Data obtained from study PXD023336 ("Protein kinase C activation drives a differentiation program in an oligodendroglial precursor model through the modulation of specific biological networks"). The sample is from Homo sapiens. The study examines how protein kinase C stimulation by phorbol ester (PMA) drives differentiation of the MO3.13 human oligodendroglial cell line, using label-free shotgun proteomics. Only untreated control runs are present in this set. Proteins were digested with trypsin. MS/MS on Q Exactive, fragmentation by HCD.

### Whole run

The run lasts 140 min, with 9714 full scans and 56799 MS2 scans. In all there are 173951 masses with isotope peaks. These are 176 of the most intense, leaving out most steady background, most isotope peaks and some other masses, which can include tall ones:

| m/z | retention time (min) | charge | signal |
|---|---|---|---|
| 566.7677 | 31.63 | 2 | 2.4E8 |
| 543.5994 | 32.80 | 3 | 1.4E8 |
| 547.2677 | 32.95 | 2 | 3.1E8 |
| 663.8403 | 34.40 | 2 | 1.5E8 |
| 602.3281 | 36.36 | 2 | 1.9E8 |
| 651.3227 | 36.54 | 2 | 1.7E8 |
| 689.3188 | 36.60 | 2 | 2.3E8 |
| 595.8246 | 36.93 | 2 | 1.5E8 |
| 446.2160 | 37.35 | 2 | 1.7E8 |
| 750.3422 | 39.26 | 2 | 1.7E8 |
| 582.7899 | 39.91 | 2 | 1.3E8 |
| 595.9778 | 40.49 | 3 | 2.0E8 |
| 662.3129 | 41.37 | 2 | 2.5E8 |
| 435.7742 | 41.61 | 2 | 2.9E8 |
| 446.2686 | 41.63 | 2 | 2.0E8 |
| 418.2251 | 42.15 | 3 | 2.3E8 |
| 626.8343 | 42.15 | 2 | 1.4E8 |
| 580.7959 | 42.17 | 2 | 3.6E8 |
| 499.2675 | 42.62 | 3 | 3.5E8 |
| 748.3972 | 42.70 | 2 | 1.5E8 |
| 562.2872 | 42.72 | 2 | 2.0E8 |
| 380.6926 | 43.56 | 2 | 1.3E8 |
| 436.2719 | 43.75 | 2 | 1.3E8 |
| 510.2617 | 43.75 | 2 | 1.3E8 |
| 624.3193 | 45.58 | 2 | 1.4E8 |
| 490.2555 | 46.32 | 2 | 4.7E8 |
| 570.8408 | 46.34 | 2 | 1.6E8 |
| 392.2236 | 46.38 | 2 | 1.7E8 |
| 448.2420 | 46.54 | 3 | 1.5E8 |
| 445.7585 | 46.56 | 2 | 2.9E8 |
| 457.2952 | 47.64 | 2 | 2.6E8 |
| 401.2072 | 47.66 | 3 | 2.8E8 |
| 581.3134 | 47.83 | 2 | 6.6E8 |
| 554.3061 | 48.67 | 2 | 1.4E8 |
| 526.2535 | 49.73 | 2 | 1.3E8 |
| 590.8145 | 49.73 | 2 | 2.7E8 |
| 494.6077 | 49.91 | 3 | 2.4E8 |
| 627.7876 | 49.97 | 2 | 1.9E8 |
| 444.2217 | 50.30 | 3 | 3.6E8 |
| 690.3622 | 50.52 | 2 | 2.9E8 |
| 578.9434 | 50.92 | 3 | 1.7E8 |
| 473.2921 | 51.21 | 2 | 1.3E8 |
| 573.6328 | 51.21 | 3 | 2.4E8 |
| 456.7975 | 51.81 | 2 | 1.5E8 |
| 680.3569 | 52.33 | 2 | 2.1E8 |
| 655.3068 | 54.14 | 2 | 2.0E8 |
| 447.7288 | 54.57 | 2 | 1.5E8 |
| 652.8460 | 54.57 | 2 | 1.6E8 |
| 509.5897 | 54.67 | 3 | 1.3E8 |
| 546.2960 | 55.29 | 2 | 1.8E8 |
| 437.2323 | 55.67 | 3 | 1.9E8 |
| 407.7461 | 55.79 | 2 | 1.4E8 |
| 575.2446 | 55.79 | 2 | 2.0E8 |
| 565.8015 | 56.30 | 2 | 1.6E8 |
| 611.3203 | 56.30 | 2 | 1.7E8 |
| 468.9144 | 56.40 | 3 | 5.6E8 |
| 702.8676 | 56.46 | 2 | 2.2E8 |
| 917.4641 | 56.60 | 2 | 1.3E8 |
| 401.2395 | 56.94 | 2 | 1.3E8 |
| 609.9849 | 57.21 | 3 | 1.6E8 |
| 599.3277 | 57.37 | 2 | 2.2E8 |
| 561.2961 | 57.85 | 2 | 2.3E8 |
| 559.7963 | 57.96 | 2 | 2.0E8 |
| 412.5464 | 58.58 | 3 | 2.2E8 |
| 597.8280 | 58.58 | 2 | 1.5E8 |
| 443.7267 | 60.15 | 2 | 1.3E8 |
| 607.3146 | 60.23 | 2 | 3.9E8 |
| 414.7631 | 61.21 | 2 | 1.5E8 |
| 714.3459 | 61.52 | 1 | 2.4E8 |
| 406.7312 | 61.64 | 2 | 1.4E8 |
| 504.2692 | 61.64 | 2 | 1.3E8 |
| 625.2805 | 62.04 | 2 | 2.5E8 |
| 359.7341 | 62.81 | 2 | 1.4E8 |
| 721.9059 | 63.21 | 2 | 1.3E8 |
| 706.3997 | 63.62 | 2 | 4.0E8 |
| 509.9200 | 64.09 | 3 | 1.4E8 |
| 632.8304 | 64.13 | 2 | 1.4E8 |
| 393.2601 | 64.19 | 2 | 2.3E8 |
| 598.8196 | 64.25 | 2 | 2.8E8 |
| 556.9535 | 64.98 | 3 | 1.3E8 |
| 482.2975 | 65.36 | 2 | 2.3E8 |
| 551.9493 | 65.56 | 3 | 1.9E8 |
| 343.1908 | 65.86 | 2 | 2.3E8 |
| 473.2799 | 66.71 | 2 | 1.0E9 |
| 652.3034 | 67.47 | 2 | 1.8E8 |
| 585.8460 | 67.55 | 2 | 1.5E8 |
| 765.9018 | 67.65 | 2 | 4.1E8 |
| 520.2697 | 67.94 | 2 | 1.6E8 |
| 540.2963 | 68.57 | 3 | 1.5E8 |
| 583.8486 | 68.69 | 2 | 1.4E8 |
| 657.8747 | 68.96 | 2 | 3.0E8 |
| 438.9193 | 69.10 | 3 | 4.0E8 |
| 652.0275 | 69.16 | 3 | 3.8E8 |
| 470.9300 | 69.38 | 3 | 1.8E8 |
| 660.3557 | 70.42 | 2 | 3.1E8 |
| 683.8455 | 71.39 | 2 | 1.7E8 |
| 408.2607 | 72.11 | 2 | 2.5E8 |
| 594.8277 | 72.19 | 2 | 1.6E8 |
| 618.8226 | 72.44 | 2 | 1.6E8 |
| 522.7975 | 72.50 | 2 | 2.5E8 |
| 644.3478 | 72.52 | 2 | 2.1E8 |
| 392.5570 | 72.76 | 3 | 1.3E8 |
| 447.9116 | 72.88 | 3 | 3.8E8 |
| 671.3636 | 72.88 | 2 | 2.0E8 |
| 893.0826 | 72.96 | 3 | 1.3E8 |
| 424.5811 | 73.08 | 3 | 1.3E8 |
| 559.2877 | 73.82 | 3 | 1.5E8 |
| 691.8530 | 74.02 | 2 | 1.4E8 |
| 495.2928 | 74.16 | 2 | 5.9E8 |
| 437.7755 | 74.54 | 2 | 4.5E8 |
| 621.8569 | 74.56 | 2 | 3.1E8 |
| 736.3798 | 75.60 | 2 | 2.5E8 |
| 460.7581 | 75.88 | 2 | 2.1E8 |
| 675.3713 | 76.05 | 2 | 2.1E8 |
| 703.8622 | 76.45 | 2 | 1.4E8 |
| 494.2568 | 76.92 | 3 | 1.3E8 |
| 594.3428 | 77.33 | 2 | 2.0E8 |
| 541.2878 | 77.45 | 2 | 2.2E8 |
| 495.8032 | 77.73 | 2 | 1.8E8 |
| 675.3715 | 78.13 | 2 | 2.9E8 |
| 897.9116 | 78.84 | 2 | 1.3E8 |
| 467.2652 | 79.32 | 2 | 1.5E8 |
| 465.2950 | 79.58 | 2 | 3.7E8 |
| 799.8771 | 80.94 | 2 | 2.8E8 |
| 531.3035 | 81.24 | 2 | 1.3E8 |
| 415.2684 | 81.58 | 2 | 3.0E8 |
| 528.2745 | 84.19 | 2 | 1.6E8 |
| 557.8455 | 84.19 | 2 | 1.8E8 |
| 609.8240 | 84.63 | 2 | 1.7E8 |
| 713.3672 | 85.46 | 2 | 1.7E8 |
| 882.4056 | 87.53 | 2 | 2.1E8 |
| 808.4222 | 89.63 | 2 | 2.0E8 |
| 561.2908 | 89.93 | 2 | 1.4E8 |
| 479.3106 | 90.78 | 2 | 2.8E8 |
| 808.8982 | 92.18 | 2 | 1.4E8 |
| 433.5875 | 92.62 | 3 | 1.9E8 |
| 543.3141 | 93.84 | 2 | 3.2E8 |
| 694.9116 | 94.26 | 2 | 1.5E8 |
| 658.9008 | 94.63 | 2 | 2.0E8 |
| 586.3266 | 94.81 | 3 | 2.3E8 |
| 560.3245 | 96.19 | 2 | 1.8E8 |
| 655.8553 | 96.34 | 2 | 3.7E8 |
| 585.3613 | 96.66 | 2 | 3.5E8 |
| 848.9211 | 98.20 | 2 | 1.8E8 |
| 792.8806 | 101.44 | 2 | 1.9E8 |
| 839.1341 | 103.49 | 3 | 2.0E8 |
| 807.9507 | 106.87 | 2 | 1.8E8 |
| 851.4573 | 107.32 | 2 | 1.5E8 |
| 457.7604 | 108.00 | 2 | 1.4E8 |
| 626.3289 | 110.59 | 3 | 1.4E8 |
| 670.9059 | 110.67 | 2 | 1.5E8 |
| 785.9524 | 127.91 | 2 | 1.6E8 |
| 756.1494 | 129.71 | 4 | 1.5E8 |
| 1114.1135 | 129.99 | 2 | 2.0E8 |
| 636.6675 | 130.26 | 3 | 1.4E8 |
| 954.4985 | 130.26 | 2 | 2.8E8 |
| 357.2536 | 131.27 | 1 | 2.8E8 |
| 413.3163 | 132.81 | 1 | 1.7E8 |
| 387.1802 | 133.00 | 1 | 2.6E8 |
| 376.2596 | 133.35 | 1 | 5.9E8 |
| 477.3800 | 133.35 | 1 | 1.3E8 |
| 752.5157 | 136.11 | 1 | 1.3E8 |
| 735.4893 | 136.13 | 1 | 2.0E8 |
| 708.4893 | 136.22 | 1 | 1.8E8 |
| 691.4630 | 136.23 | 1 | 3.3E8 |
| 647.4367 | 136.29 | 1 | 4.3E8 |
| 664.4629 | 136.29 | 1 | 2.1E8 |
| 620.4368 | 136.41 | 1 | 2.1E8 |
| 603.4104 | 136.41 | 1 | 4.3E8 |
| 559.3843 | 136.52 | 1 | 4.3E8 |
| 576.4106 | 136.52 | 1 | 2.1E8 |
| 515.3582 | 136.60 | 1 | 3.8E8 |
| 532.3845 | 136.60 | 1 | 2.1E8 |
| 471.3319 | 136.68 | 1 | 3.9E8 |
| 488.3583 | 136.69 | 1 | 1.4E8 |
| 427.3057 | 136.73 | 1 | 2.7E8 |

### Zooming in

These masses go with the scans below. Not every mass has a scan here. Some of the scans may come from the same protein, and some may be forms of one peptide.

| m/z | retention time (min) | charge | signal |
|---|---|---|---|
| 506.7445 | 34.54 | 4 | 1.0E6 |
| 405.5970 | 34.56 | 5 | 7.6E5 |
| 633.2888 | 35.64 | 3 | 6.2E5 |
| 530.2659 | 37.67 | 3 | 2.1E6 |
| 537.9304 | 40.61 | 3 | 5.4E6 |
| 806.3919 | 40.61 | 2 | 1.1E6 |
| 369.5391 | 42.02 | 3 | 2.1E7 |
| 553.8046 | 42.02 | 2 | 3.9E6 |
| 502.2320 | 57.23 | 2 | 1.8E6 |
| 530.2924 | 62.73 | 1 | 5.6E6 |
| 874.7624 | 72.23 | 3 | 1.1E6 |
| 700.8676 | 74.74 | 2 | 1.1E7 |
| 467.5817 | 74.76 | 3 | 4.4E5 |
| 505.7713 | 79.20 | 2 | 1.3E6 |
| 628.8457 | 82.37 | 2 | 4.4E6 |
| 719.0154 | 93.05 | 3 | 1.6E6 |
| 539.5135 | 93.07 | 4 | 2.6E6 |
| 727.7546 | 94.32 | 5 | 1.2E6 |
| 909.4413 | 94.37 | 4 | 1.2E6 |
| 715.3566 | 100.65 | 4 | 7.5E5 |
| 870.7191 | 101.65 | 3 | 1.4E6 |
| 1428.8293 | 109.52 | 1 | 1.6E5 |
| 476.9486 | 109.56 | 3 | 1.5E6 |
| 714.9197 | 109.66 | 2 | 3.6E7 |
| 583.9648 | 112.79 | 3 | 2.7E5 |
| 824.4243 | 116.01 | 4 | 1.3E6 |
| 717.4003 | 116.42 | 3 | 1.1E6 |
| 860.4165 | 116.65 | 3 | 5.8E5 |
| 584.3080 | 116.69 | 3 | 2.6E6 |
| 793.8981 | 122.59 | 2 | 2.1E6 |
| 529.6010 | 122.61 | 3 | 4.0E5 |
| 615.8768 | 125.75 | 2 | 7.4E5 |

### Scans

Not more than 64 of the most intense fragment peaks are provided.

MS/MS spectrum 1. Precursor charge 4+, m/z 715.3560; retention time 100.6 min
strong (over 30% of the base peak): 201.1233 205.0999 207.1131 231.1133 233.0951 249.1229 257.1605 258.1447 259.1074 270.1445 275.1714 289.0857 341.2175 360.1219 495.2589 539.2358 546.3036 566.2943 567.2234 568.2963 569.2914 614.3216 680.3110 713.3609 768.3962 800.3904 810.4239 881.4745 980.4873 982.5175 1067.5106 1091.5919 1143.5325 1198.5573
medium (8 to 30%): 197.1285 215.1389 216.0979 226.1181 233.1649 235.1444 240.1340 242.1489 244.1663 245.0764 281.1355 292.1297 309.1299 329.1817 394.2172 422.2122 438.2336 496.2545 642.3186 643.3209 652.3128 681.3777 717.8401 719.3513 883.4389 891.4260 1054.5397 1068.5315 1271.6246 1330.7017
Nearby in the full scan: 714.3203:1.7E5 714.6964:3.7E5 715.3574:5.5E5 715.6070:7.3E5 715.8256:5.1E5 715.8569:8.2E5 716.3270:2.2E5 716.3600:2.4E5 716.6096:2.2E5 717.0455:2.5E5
Best hit: EFGGGHIKDELFGTVKDDLSFAGYQK
Chance of being right: 90%
Protein: Twinfilin-2 (TWF2, Q6IBS0)
Labelled peaks:
  249.1229 a2+
  257.1605 y2-H2O+
  258.1447 y2-NH3+
  259.1074 b2-H2O+
  275.1714 y2+
  292.1297 internal AGY
  309.1299 internal GGGH
  438.2336 y3+
  495.2589 y4+
  566.2943 y5+
  680.3110 b7-H2O+
  713.3609 y6+
  800.3904 y7+
  1143.5325 y10+
  1271.6246 y11+

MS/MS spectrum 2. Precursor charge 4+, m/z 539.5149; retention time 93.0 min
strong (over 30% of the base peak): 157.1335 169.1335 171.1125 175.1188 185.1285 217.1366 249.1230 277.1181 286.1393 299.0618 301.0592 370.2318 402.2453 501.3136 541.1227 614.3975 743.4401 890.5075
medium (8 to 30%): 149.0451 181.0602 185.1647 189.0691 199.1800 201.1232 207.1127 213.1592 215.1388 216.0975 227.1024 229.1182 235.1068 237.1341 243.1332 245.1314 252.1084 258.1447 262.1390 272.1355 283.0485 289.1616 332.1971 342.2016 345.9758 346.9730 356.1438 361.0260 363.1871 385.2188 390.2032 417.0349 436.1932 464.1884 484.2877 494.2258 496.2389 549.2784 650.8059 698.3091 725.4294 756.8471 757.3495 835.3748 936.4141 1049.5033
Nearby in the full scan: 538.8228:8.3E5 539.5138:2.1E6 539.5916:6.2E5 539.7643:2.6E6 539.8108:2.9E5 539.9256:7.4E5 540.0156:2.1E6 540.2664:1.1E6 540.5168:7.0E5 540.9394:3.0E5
Best hit: IMGLDLPDGGHLTHGFMTDK
Chance of being right: 90%
Protein: Serine hydroxymethyltransferase, cytosolic (SHMT1, P34896)
Labelled peaks:
  217.1366 a2+
  245.1314 b2+
  262.1390 y2+
  363.1871 y3+
  494.2258 y4+
  650.8059 y12++
  698.3091 y6+
  756.8471 y14++
  757.3495 y14++ isotope
  835.3748 y7+
  936.4141 y8+
  1049.5033 y9+

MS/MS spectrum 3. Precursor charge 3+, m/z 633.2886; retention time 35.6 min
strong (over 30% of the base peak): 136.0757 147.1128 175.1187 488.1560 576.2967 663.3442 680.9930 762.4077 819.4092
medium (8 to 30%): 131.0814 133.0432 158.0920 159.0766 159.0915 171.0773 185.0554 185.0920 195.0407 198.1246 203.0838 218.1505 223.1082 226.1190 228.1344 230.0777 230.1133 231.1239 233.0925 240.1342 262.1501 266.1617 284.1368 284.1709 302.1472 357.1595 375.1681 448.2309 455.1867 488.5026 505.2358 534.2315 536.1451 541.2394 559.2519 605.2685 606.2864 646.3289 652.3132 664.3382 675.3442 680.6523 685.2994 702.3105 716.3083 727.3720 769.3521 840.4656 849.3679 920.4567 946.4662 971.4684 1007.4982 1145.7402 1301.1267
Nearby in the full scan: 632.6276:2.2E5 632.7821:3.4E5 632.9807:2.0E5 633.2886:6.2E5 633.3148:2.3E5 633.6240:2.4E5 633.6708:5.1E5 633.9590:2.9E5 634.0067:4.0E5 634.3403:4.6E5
Best hit: KMDPSTC(+57.02)ASTGSVQWSR
Chance of being right: 99%
Protein: Disintegrin and metalloproteinase domain-containing protein 10 (ADAM10, O14672)
Labelled peaks:
  133.0432 immonium C(cam)
  158.0920 y1-NH3+
  159.0915 immonium W
  175.1187 y1+
  262.1501 y2+
  357.1595 b3-H2O+
  375.1681 b3+
  448.2309 y3+
  541.2394 b5-H2O+
  559.2519 b5+
  576.2967 y4+
  819.4092 y7+
  920.4567 y8+
  1007.4982 y9+

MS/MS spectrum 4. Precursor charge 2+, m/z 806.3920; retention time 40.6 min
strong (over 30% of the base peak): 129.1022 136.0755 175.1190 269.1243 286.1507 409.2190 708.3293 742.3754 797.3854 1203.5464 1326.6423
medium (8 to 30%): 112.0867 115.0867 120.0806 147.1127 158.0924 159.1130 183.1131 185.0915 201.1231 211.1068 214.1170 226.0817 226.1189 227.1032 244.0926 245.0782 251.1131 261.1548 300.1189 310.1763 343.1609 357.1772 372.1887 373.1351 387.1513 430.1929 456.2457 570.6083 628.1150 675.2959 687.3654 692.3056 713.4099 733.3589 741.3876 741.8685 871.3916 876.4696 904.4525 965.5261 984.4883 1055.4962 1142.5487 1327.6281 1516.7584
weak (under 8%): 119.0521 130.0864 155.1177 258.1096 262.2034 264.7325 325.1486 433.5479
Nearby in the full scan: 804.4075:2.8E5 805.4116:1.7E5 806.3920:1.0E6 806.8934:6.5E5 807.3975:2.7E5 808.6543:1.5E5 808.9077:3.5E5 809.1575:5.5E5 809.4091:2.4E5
Best hit: ERPSSAIYPSDSFR
Chance of being right: 99%
Protein: Rho guanine nucleotide exchange factor 2 (ARHGEF2, Q92974)
Labelled peaks:
  112.0867 immonium R-NH3
  120.0806 immonium F
  136.0755 immonium Y
  158.0924 y1-NH3+
  175.1190 y1+
  185.0915 internal PS
  269.1243 b2-NH3+
  286.1507 b2+
  300.1189 internal PSD
  343.1609 internal PSSA
  387.1513 internal PSDS
  409.2190 y3+
  456.2457 internal PSSAI
  708.3293 y6+
  733.3589 y13-NH3++
  741.3876 b7+
  741.8685 y13++
  797.3854 precursor-H2O++
  871.3916 y7+
  904.4525 b8+
  1142.5487 y10+
  1326.6423 y12+

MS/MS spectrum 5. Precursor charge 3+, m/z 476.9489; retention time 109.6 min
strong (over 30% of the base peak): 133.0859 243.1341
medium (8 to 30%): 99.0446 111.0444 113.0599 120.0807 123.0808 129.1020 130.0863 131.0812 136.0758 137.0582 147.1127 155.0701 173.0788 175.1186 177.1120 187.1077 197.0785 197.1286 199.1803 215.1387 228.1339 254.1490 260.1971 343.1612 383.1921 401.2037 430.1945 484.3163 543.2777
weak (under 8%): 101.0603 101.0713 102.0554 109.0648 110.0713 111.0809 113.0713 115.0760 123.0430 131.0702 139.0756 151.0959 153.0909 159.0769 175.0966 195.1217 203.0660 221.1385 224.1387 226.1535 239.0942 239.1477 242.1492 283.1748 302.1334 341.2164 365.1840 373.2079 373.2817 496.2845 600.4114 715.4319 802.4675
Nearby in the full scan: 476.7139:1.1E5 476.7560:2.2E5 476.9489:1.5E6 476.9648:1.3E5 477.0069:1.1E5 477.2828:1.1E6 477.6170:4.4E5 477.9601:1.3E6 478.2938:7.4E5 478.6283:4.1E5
Best hit: GTIEILSDVQLIK
Chance of being right: 99%
Protein: Large ribosomal subunit protein uL10 (RPLP0, P05388) (or a close relative)
Labelled peaks:
  101.0713 immonium Q
  102.0554 immonium E
  129.1020 y1-H2O+
  130.0863 y1-NH3+
  131.0812 a2+
  147.1127 y1+
  159.0769 b2+
  254.1490 b3-H2O+
  260.1971 y2+
  302.1334 internal SDV
  341.2164 internal VQL
  343.1612 internal DVQ
  373.2079 a4+
  373.2817 y3+
  383.1921 b4-H2O+
  401.2037 b4+
  430.1945 internal SDVQ
  484.3163 y4-NH3+
  600.4114 y5+
  715.4319 y6+
  802.4675 y7+

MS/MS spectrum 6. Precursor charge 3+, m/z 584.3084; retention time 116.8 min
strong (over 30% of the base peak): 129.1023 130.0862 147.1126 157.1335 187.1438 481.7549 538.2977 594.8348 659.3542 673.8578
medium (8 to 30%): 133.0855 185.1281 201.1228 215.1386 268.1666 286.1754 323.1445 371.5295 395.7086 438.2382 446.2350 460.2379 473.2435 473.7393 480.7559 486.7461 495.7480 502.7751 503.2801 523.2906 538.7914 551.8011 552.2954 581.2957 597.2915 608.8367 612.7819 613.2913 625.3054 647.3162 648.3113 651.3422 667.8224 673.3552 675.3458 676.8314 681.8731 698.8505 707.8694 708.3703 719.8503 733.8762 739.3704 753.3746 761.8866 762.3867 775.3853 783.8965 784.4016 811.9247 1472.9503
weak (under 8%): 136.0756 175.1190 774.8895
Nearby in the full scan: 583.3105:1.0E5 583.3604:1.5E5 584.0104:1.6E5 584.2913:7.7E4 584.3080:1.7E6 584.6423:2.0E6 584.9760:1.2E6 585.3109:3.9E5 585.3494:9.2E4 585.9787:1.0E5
Best hit: AITIAGIPQSIIEC(+57.02)VK with a calcium ion in place of two protons (+37.947 Da); the site is not settled
Chance of being right: 35%
Protein: Poly(rC)-binding protein 2 (PCBP2, Q15366), if the peptide is right
Labelled peaks:
  129.1023 y1-H2O+
  130.0862 y1-NH3+
  147.1126 y1+
  157.1335 a2+
  185.1281 b2+
  268.1666 b3-H2O+
  286.1754 b3+
  667.8224 y12-H2O++
  676.8314 y12++
  774.8895 y14-H2O++
  775.3853 y14-NH3++
  783.8965 y14++
  784.4016 y14++ isotope

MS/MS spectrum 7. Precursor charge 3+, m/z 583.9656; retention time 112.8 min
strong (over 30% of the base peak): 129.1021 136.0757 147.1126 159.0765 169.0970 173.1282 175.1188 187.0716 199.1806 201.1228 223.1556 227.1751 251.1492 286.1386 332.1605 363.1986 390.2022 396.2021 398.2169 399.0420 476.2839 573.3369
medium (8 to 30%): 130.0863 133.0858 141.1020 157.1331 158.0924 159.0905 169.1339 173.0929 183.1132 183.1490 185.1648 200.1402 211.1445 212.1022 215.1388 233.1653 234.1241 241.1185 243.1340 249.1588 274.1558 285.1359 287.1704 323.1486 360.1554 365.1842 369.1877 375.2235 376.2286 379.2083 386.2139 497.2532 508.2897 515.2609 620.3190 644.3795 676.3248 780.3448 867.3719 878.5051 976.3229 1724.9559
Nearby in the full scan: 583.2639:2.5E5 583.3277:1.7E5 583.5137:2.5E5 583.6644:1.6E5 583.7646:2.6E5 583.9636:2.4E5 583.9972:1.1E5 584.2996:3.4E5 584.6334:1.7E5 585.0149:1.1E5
Best hit: MIDEAEVLEFPMVVK
Chance of being right: 90%
Protein: Beta-citrylglutamate synthase B (RIMKLB, Q9ULI2)
Labelled peaks:
  129.1021 y1-H2O+
  130.0863 y1-NH3+
  147.1126 y1+
  173.1282 y3++
  287.1704 y5++
  332.1605 a3+
  360.1554 b3+
  476.2839 y4+
  573.3369 y5+

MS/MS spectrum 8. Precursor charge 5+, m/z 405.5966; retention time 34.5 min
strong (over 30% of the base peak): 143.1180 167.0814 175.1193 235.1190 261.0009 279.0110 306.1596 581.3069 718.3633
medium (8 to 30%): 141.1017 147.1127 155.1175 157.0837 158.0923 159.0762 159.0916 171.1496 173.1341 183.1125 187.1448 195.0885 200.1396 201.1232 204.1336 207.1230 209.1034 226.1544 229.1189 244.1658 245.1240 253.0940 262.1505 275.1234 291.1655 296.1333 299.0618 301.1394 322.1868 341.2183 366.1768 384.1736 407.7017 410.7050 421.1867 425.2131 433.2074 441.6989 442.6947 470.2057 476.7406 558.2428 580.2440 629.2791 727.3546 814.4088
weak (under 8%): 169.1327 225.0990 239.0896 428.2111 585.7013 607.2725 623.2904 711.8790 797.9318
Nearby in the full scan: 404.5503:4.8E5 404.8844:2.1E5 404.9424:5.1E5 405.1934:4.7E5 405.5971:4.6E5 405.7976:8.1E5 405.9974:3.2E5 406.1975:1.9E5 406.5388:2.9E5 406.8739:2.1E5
Best hit: QMLDHFQATPHHGVYSR
Chance of being right: 90%
Protein: Dipeptidyl peptidase 9 (DPP9, Q86TI2)
Labelled peaks:
  158.0923 y1-NH3+
  175.1193 y1+
  245.1240 y2-NH3+
  262.1505 y2+
  366.1768 internal LDH
  425.2131 y3+
  428.2111 y7++
  441.6989 b7-H2O++
  470.2057 b4-H2O+
  476.7406 y8++
  581.3069 y5+
  607.2725 b5-H2O+
  718.3633 y6+

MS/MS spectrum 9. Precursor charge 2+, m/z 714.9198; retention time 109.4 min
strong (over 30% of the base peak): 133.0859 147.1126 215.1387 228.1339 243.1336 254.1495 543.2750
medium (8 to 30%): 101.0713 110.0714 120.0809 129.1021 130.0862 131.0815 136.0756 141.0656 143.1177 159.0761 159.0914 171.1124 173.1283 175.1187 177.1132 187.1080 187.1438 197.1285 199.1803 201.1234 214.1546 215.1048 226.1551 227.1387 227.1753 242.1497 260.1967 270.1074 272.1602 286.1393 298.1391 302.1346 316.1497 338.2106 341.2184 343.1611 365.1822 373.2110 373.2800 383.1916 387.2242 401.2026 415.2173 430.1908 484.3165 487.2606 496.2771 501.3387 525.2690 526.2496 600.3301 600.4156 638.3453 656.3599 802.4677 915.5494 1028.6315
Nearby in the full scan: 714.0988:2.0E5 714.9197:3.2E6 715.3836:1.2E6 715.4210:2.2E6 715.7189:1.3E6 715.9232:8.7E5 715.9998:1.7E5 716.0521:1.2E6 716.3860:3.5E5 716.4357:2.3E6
The same neutral mass as scan 5, at another charge and at about the same time. The peaks in common include scan 5's b2+, b4+, y1+, y2+, y3+ and y7+.
Best hit: GTIEILSDVQLIK
Chance of being right: 99%
Protein: Large ribosomal subunit protein uL10 (RPLP0, P05388) (or a close relative)
Labelled peaks:
  101.0713 immonium Q
  129.1021 y1-H2O+
  130.0862 y1-NH3+
  131.0815 a2+
  141.0656 b2-H2O+
  147.1126 y1+
  159.0761 b2+
  254.1495 b3-H2O+
  260.1967 y2+
  272.1602 b3+
  298.1391 internal LSD-H2O
  302.1346 internal SDV
  316.1497 internal LSD
  341.2184 internal VQL
  343.1611 internal DVQ
  373.2800 y3+
  383.1916 b4-H2O+
  401.2026 b4+
  415.2173 internal LSDV
  430.1908 internal SDVQ
  484.3165 y4-NH3+
  496.2771 b5-H2O+
  501.3387 y4+
  802.4677 y7+
  915.5494 y8+
  1028.6315 y9+

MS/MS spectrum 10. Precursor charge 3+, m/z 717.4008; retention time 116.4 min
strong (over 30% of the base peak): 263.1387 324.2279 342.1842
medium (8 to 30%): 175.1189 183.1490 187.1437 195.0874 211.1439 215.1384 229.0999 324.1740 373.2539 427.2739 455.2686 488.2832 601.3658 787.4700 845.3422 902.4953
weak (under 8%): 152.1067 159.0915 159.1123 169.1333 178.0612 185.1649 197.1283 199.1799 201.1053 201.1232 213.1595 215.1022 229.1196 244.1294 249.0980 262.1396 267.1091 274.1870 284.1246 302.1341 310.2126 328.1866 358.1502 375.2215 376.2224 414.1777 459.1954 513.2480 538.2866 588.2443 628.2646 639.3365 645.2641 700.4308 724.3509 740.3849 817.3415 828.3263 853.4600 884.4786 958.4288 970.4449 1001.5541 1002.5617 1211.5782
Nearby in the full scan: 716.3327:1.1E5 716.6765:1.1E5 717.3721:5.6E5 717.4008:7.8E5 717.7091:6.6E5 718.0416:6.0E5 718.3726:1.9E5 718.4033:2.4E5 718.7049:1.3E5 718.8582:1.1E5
Best hit: no confident match

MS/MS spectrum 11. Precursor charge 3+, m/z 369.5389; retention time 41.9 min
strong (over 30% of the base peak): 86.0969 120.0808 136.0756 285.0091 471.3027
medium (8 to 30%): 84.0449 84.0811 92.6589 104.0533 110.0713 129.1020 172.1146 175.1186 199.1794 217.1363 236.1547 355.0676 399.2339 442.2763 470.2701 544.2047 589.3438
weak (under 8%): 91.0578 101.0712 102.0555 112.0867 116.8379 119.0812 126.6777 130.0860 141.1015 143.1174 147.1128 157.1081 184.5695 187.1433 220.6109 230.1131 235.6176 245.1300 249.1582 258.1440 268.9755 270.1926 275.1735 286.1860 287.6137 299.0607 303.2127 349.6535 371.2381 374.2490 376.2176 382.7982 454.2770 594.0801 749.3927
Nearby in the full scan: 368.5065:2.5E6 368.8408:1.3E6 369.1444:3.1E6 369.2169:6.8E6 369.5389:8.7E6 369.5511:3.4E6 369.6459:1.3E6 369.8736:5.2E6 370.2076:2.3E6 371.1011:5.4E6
Best hit: MLIYDPAKR
Chance of being right: 99%
Protein: Cyclin-dependent kinase 1 (CDK1, P06493)
Labelled peaks:
  84.0811 immonium K-NH3
  86.0969 immonium L/I
  104.0533 immonium M
  112.0867 immonium R-NH3
  136.0756 immonium Y
  157.1081 y1-H2O+
  175.1186 y1+
  217.1363 a2+
  236.1547 y4++
  245.1300 b2+
  286.1860 y2-NH3+
  303.2127 y2+
  374.2490 y3+
  454.2770 y4-NH3+
  471.3027 y4+
  749.3927 y6+

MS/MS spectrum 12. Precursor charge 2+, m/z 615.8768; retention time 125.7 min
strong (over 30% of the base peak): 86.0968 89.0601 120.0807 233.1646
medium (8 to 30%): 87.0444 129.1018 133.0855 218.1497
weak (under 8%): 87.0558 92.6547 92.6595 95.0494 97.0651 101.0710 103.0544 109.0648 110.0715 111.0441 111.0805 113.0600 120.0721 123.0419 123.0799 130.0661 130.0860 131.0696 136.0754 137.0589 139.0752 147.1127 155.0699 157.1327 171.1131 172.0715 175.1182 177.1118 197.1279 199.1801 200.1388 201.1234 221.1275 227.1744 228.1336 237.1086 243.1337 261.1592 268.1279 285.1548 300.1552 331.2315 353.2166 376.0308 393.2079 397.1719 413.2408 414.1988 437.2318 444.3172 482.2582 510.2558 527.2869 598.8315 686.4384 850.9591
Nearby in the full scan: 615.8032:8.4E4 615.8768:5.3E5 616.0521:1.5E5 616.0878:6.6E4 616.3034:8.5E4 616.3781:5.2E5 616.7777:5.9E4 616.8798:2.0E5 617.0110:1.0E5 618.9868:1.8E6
Best hit: FLNGLEILLAK
Chance of being right: 99%
Protein: Midasin (MDN1, Q9NU22)
Labelled peaks:
  86.0968 immonium L/I
  87.0558 immonium N
  120.0807 immonium F
  129.1018 y1-H2O+
  130.0860 y1-NH3+
  147.1127 y1+
  171.1131 internal GL
  172.0715 internal NG
  199.1801 internal IL-CO
  200.1388 y2-H2O+
  201.1234 y2-NH3+
  218.1497 y2+
  227.1744 internal IL
  228.1336 internal LN
  233.1646 a2+
  243.1337 internal LE
  261.1592 b2+
  285.1548 internal LNG
  300.1552 internal GLE
  331.2315 y3+
  413.2408 internal GLEI
  414.1988 internal NGLE
  444.3172 y4+
  686.4384 y6+

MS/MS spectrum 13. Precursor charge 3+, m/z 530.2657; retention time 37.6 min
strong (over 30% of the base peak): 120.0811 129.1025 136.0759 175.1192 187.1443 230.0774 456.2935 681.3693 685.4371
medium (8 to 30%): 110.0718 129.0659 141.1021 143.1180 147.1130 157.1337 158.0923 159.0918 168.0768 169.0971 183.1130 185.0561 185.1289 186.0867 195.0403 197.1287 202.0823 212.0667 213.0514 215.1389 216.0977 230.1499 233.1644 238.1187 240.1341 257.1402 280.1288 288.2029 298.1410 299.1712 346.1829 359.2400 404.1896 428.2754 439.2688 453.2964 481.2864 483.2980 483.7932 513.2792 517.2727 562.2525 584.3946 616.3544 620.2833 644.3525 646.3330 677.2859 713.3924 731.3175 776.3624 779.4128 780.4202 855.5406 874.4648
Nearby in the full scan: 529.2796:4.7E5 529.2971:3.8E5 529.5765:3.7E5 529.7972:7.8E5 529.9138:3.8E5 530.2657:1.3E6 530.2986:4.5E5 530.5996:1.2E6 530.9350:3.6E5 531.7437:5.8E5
Best hit: KTSSSTSPLEPPSDR
Chance of being right: 45%
Protein: InaD-like protein (PATJ, Q8NI35), if the peptide is right
Labelled peaks:
  158.0923 y1-NH3+
  159.0918 b3++
  175.1192 y1+
  230.1499 b2+
  299.1712 b3-H2O+

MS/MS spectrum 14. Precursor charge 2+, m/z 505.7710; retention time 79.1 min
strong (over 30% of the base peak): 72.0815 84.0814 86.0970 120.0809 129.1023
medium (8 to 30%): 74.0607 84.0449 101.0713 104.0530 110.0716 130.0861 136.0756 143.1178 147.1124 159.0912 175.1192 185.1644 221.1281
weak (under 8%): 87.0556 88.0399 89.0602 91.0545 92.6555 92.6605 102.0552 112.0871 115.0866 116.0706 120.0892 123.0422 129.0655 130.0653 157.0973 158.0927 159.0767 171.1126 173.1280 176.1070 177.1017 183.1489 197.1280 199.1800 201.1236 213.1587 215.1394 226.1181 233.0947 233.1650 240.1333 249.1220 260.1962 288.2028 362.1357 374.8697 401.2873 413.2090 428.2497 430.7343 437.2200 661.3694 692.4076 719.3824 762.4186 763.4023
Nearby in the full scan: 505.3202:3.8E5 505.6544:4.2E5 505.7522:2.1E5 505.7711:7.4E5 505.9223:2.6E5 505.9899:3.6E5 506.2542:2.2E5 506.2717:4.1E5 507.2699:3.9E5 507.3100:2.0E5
Best hit: TFTMEILR
Chance of being right: 99%
Protein: Dystonin (DST, Q03001)
Labelled peaks:
  74.0607 a1+
  84.0449 immonium E-H2O
  86.0970 immonium L/I
  102.0552 immonium E
  104.0530 immonium M
  112.0871 immonium R-NH3
  120.0809 immonium F
  158.0927 y1-NH3+
  175.1192 y1+
  221.1281 a2+
  233.0947 internal TM
  249.1220 b2+
  288.2028 y2+
  362.1357 internal TME
  401.2873 y3+
  661.3694 y5+
  762.4186 y6+

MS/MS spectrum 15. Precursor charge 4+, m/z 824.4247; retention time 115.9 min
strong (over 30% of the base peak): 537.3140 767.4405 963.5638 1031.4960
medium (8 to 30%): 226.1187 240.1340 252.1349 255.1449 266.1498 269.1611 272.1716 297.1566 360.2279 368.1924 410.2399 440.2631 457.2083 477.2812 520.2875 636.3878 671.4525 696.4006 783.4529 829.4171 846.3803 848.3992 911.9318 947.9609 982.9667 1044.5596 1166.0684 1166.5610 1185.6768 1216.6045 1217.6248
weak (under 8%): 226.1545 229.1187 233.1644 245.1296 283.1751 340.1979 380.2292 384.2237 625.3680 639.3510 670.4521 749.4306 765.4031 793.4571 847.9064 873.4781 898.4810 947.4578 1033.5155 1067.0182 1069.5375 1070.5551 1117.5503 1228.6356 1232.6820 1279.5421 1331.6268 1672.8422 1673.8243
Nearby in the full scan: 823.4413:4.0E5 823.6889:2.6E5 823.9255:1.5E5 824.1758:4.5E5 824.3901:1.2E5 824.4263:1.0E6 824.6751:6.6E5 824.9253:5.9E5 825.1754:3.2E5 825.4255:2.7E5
Best hit: none found

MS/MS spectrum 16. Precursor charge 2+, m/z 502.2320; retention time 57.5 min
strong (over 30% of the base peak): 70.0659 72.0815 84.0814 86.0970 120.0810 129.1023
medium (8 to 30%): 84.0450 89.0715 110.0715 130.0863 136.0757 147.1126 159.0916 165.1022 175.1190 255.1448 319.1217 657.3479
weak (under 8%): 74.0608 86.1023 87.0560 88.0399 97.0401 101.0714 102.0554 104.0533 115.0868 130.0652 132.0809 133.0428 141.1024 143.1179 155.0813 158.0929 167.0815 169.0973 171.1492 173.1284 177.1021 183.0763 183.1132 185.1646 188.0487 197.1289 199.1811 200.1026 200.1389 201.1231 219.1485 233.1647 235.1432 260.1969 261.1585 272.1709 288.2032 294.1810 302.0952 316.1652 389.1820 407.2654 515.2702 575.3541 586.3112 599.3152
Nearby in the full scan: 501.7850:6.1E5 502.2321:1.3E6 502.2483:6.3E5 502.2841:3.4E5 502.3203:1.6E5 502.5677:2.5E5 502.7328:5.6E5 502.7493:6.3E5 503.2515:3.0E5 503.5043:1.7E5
Best hit: C(+57.02)WAAGWPR
Chance of being right: 99%
Protein: Paxillin (PXN, P49023)
Labelled peaks:
  70.0659 immonium P
  133.0428 a1+
  158.0929 y1-NH3+
  159.0916 immonium W
  175.1190 y1+
  255.1448 y2-NH3+
  272.1709 y2+
  319.1217 a2+
  515.2702 y4+
  586.3112 y5+
  657.3479 y6+

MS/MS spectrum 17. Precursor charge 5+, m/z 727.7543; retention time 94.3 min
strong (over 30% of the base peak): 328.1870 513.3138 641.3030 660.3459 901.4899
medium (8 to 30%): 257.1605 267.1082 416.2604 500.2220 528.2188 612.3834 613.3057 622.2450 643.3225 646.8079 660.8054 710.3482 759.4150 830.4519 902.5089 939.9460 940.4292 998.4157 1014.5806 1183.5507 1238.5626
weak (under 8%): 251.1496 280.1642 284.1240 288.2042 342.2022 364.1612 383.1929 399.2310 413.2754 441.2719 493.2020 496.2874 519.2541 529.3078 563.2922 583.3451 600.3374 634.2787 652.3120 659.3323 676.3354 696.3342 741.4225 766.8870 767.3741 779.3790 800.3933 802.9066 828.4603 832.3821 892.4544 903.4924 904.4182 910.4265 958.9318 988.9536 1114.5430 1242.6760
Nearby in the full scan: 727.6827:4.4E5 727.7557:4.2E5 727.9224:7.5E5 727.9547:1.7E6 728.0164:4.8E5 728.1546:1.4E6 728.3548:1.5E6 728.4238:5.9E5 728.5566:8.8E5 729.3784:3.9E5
Best hit: FGGEHIPNSPFHVLAC(+57.02)DPLPHEEEPSEVPQLR
Chance of being right: 90%
Protein: Filamin-C (FLNC, Q14315)
Labelled peaks:
  257.1605 y4++
  288.2042 y2+
  364.1612 internal PHE
  399.2310 y3-NH3+
  416.2604 y3+
  493.2020 internal PHEE
  496.2874 y4-NH3+
  500.2220 a5+
  513.3138 y4+
  528.2188 b5+
  612.3834 y5+
  613.3057 a6+
  622.2450 internal PHEEE
  641.3030 b6+
  660.8054 b12++
  710.3482 b13++
  741.4225 y6+
  766.8870 b14++
  828.4603 y7+
  939.9460 b17++
  1183.5507 b11+

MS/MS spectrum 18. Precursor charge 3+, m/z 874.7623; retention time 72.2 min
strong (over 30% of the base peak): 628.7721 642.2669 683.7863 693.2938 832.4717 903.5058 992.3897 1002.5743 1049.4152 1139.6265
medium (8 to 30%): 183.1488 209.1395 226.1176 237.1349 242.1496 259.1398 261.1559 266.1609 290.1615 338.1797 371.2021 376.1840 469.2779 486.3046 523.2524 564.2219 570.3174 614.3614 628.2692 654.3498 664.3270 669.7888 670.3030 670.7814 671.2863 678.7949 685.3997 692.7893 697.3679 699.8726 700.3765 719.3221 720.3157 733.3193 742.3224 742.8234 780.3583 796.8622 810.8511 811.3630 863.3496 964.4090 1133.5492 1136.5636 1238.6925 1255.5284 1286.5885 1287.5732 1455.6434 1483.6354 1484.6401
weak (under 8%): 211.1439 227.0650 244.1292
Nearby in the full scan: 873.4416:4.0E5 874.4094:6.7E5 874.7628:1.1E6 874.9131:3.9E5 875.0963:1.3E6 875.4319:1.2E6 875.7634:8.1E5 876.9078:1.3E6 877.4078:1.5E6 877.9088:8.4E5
Best hit: C(+39.99)TYRPAMEGPHTVHVAFAGAPITR
Chance of being right: 70%
Protein: Filamin-C (FLNC, Q14315), if the peptide is right
Labelled peaks:
  183.1488 internal PI-CO
  209.1395 internal VH-CO
  211.1439 internal PI
  226.1176 internal GAP
  237.1349 internal VH
  259.1398 y2-NH3+
  338.1797 internal HTV
  469.2779 y4-NH3+
  486.3046 y4+
  564.2219 b4+
  570.3174 y11++
  614.3614 y6+
  642.2669 b11++
  683.7863 b12-H2O++
  685.3997 y7+
  692.7893 b12++
  693.2938 b12++ isotope
  733.3193 b13-H2O++
  742.3224 b13++
  742.8234 b13++ isotope
  810.8511 b14++
  832.4717 y8+
  863.3496 b7+
  903.5058 y9+
  992.3897 b8+
  1002.5743 y10+
  1049.4152 b9+
  1139.6265 y11+
  1238.6925 y12+
  1455.6434 a13+
  1483.6354 b13+
  1484.6401 b13+ isotope

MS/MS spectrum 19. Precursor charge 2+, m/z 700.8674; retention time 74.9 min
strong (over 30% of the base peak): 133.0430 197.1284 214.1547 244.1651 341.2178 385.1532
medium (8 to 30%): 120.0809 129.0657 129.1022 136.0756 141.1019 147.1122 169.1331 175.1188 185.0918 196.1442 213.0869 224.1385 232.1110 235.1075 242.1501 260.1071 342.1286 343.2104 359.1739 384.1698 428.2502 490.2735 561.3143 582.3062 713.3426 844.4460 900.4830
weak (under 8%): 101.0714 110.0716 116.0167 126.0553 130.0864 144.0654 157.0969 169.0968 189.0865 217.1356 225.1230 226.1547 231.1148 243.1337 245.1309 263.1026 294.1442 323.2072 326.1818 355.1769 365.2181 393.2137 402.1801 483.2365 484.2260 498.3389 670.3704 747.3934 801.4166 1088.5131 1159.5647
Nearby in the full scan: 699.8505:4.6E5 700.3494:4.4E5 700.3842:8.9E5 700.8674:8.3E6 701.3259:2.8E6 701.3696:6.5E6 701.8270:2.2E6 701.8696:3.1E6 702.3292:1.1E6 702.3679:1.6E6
Best hit: QIC(+57.02)VVMLESPPK
Chance of being right: 99%
Protein: a variant or close relative of Poly(rC)-binding protein 2 (PCBP2, Q15366)
Labelled peaks:
  101.0714 a1+
  129.1022 y1-H2O+
  130.0864 y1-NH3+
  133.0430 immonium C(cam)
  147.1122 y1+
  157.0969 internal SP-CO
  185.0918 internal SP
  214.1547 a2+
  217.1356 internal ML-CO
  224.1385 b2-H2O+
  225.1230 b2-NH3+
  226.1547 y2-H2O+
  231.1148 internal VM
  232.1110 internal C(+57.02)V-CO
  242.1501 b2+
  243.1337 internal LE
  244.1651 y2+
  245.1309 internal ML
  260.1071 internal C(+57.02)V
  323.2072 y3-H2O+
  341.2178 y3+
  359.1739 internal C(+57.02)VV
  384.1698 b3-H2O+
  385.1532 b3-NH3+
  402.1801 b3+
  428.2502 y4+
  483.2365 b4-H2O+
  484.2260 b4-NH3+
  582.3062 b5-H2O+
  670.3704 y6+
  713.3426 b6-H2O+
  801.4166 y7+
  844.4460 b7+
  900.4830 y8+
Another precursor seems to contribute: DTPDEPWAFPAR (2+, m/z 701.33): y1+ 175.1188, y3+ 343.2104, y4+ 490.2735, y5+ 561.3143, y6+ 747.3934, y9+ 1088.5131

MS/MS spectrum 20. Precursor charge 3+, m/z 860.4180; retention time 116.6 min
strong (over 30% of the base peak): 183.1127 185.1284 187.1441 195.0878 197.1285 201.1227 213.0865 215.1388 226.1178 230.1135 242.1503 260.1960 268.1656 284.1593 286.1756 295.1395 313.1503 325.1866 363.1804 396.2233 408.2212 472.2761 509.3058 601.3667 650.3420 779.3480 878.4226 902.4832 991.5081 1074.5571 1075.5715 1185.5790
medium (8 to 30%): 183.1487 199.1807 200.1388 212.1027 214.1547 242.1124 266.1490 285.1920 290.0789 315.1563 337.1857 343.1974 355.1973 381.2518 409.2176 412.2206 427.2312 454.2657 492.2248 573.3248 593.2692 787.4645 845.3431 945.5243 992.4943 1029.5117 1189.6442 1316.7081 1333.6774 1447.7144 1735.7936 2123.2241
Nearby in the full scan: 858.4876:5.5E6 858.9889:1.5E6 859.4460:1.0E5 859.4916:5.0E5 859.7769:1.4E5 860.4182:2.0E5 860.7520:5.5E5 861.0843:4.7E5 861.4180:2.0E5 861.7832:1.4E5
Best hit: LSTQISTLEC(+57.02)NFGHIVWTEGMR
Chance of being right: 90%
Protein: Midasin (MDN1, Q9NU22)
Labelled peaks:
  183.1127 b2-H2O+
  201.1227 b2+
  284.1593 b3-H2O+
  325.1866 internal TQI-H2O
  343.1974 internal TQI
  363.1804 y3+
  412.2206 b4-H2O+
  492.2248 y4+
  593.2692 y5+
  779.3480 y6+
  878.4226 y7+
  991.5081 y8+
  1185.5790 y10+

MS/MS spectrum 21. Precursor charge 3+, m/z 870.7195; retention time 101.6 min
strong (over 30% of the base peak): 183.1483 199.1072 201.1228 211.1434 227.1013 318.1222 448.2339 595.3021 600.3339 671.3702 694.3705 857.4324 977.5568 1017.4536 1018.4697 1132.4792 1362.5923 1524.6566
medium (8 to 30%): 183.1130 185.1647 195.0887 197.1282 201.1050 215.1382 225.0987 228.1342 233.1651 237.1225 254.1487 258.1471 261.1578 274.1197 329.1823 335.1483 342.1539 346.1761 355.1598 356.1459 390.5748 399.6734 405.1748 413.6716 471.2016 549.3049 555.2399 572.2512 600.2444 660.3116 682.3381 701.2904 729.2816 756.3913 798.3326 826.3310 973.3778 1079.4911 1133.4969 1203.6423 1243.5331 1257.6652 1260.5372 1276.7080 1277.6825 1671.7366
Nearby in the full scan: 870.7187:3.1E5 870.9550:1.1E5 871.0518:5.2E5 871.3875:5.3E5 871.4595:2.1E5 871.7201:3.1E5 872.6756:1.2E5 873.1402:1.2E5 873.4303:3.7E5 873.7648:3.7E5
Best hit: LPEEEFGHFYTQDC(+57.02)YVFLC(+57.02)R
Chance of being right: 99%
Protein: Protein flightless-1 homolog (FLII, Q13045)
Labelled peaks:
  183.1483 a2+
  211.1434 b2+
  318.1222 y2-NH3+
  335.1483 y2+
  342.1539 internal FGH
  356.1459 internal PEE
  448.2339 y3+
  595.3021 y4+
  694.3705 y5+
  857.4324 y6+
  1017.4536 y7+
  1132.4792 y8+
  1243.5331 y9-NH3+
  1260.5372 y9+
  1524.6566 y11+
  1671.7366 y12+

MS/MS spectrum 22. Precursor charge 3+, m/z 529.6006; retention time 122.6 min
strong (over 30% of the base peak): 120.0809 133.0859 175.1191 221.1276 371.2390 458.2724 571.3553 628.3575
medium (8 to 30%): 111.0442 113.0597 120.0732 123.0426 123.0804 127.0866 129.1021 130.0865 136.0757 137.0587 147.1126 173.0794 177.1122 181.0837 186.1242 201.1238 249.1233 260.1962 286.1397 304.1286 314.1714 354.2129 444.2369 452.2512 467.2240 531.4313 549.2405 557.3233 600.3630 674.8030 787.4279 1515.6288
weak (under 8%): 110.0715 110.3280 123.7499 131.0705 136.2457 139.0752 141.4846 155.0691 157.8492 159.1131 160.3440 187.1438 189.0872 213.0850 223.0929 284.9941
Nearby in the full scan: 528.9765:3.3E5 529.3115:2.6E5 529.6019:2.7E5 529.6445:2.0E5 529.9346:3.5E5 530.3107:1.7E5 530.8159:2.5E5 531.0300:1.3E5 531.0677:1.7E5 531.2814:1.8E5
Best hit: TFVSSFMSELSPVR
Chance of being right: 90%
Protein: a variant or close relative of Mini-chromosome maintenance complex-binding protein (MCMBP, Q9BTE3)
Labelled peaks:
  120.0809 immonium F
  175.1191 y1+
  186.1242 y3++
  221.1276 a2+
  249.1233 b2+
  354.2129 y3-NH3+
  371.2390 y3+
  458.2724 y4+
  571.3553 y5+
  787.4279 y7+

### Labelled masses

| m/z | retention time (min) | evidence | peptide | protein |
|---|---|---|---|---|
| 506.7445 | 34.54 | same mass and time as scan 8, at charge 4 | QMLDHFQATPHHGVYSR | DPP9 |
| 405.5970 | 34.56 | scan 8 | QMLDHFQATPHHGVYSR | DPP9 |
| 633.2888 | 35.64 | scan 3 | KMDPSTC(+57.02)ASTGSVQWSR | ADAM10 |
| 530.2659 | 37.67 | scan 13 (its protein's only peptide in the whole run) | KTSSSTSPLEPPSDR (only a guess) | PATJ, if the peptide is right (rests on one peptide) |
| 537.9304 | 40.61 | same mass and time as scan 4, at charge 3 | ERPSSAIYPSDSFR | ARHGEF2 |
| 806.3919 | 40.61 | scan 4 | ERPSSAIYPSDSFR | ARHGEF2 |
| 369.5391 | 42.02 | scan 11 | MLIYDPAKR | CDK1 |
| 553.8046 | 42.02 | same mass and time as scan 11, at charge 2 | MLIYDPAKR | CDK1 |
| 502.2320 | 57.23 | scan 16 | C(+57.02)WAAGWPR | PXN |
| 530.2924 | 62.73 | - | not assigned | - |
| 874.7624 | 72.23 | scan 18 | C(+39.99)TYRPAMEGPHTVHVAFAGAPITR (uncertain) | FLNC, if the peptide is right |
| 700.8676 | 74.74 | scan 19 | QIC(+57.02)VVMLESPPK | a variant or close relative of PCBP2 |
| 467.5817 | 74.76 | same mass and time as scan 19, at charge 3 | QIC(+57.02)VVMLESPPK | a variant or close relative of PCBP2 |
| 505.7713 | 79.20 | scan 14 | TFTMEILR | DST |
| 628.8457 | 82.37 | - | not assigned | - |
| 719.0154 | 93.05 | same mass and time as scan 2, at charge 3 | IMGLDLPDGGHLTHGFMTDK | SHMT1 |
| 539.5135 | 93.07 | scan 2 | IMGLDLPDGGHLTHGFMTDK | SHMT1 |
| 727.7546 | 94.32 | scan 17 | FGGEHIPNSPFHVLAC(+57.02)DPLPHEEEPSEVPQLR | FLNC |
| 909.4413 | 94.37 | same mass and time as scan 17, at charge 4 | FGGEHIPNSPFHVLAC(+57.02)DPLPHEEEPSEVPQLR | FLNC |
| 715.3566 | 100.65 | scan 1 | EFGGGHIKDELFGTVKDDLSFAGYQK | TWF2 |
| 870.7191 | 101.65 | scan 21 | LPEEEFGHFYTQDC(+57.02)YVFLC(+57.02)R | FLII |
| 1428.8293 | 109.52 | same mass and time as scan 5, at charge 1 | GTIEILSDVQLIK | RPLP0 (or a close relative) |
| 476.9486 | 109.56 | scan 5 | GTIEILSDVQLIK | RPLP0 (or a close relative) |
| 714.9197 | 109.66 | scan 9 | GTIEILSDVQLIK | RPLP0 (or a close relative) |
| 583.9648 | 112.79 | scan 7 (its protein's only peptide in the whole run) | MIDEAEVLEFPMVVK | RIMKLB (rests on one peptide) |
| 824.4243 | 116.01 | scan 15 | not assigned | - |
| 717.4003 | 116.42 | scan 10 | not assigned | - |
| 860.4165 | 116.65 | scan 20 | LSTQISTLEC(+57.02)NFGHIVWTEGMR | MDN1 |
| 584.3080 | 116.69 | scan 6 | AITIAGIPQSIIEC(+57.02)VK + a calcium ion in place of two protons (+37.947 Da) (site open) (only a guess) | PCBP2, if the peptide is right |
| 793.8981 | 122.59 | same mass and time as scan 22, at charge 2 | TFVSSFMSELSPVR | a variant or close relative of MCMBP |
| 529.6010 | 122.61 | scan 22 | TFVSSFMSELSPVR | a variant or close relative of MCMBP |
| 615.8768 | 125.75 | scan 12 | FLNGLEILLAK | MDN1 |

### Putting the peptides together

- Scans 12 and 20: 2 peptides of Midasin (MDN1, Q9NU22). These scans cover residues 1349-1370 and 3773-3783 of its 5596 residues.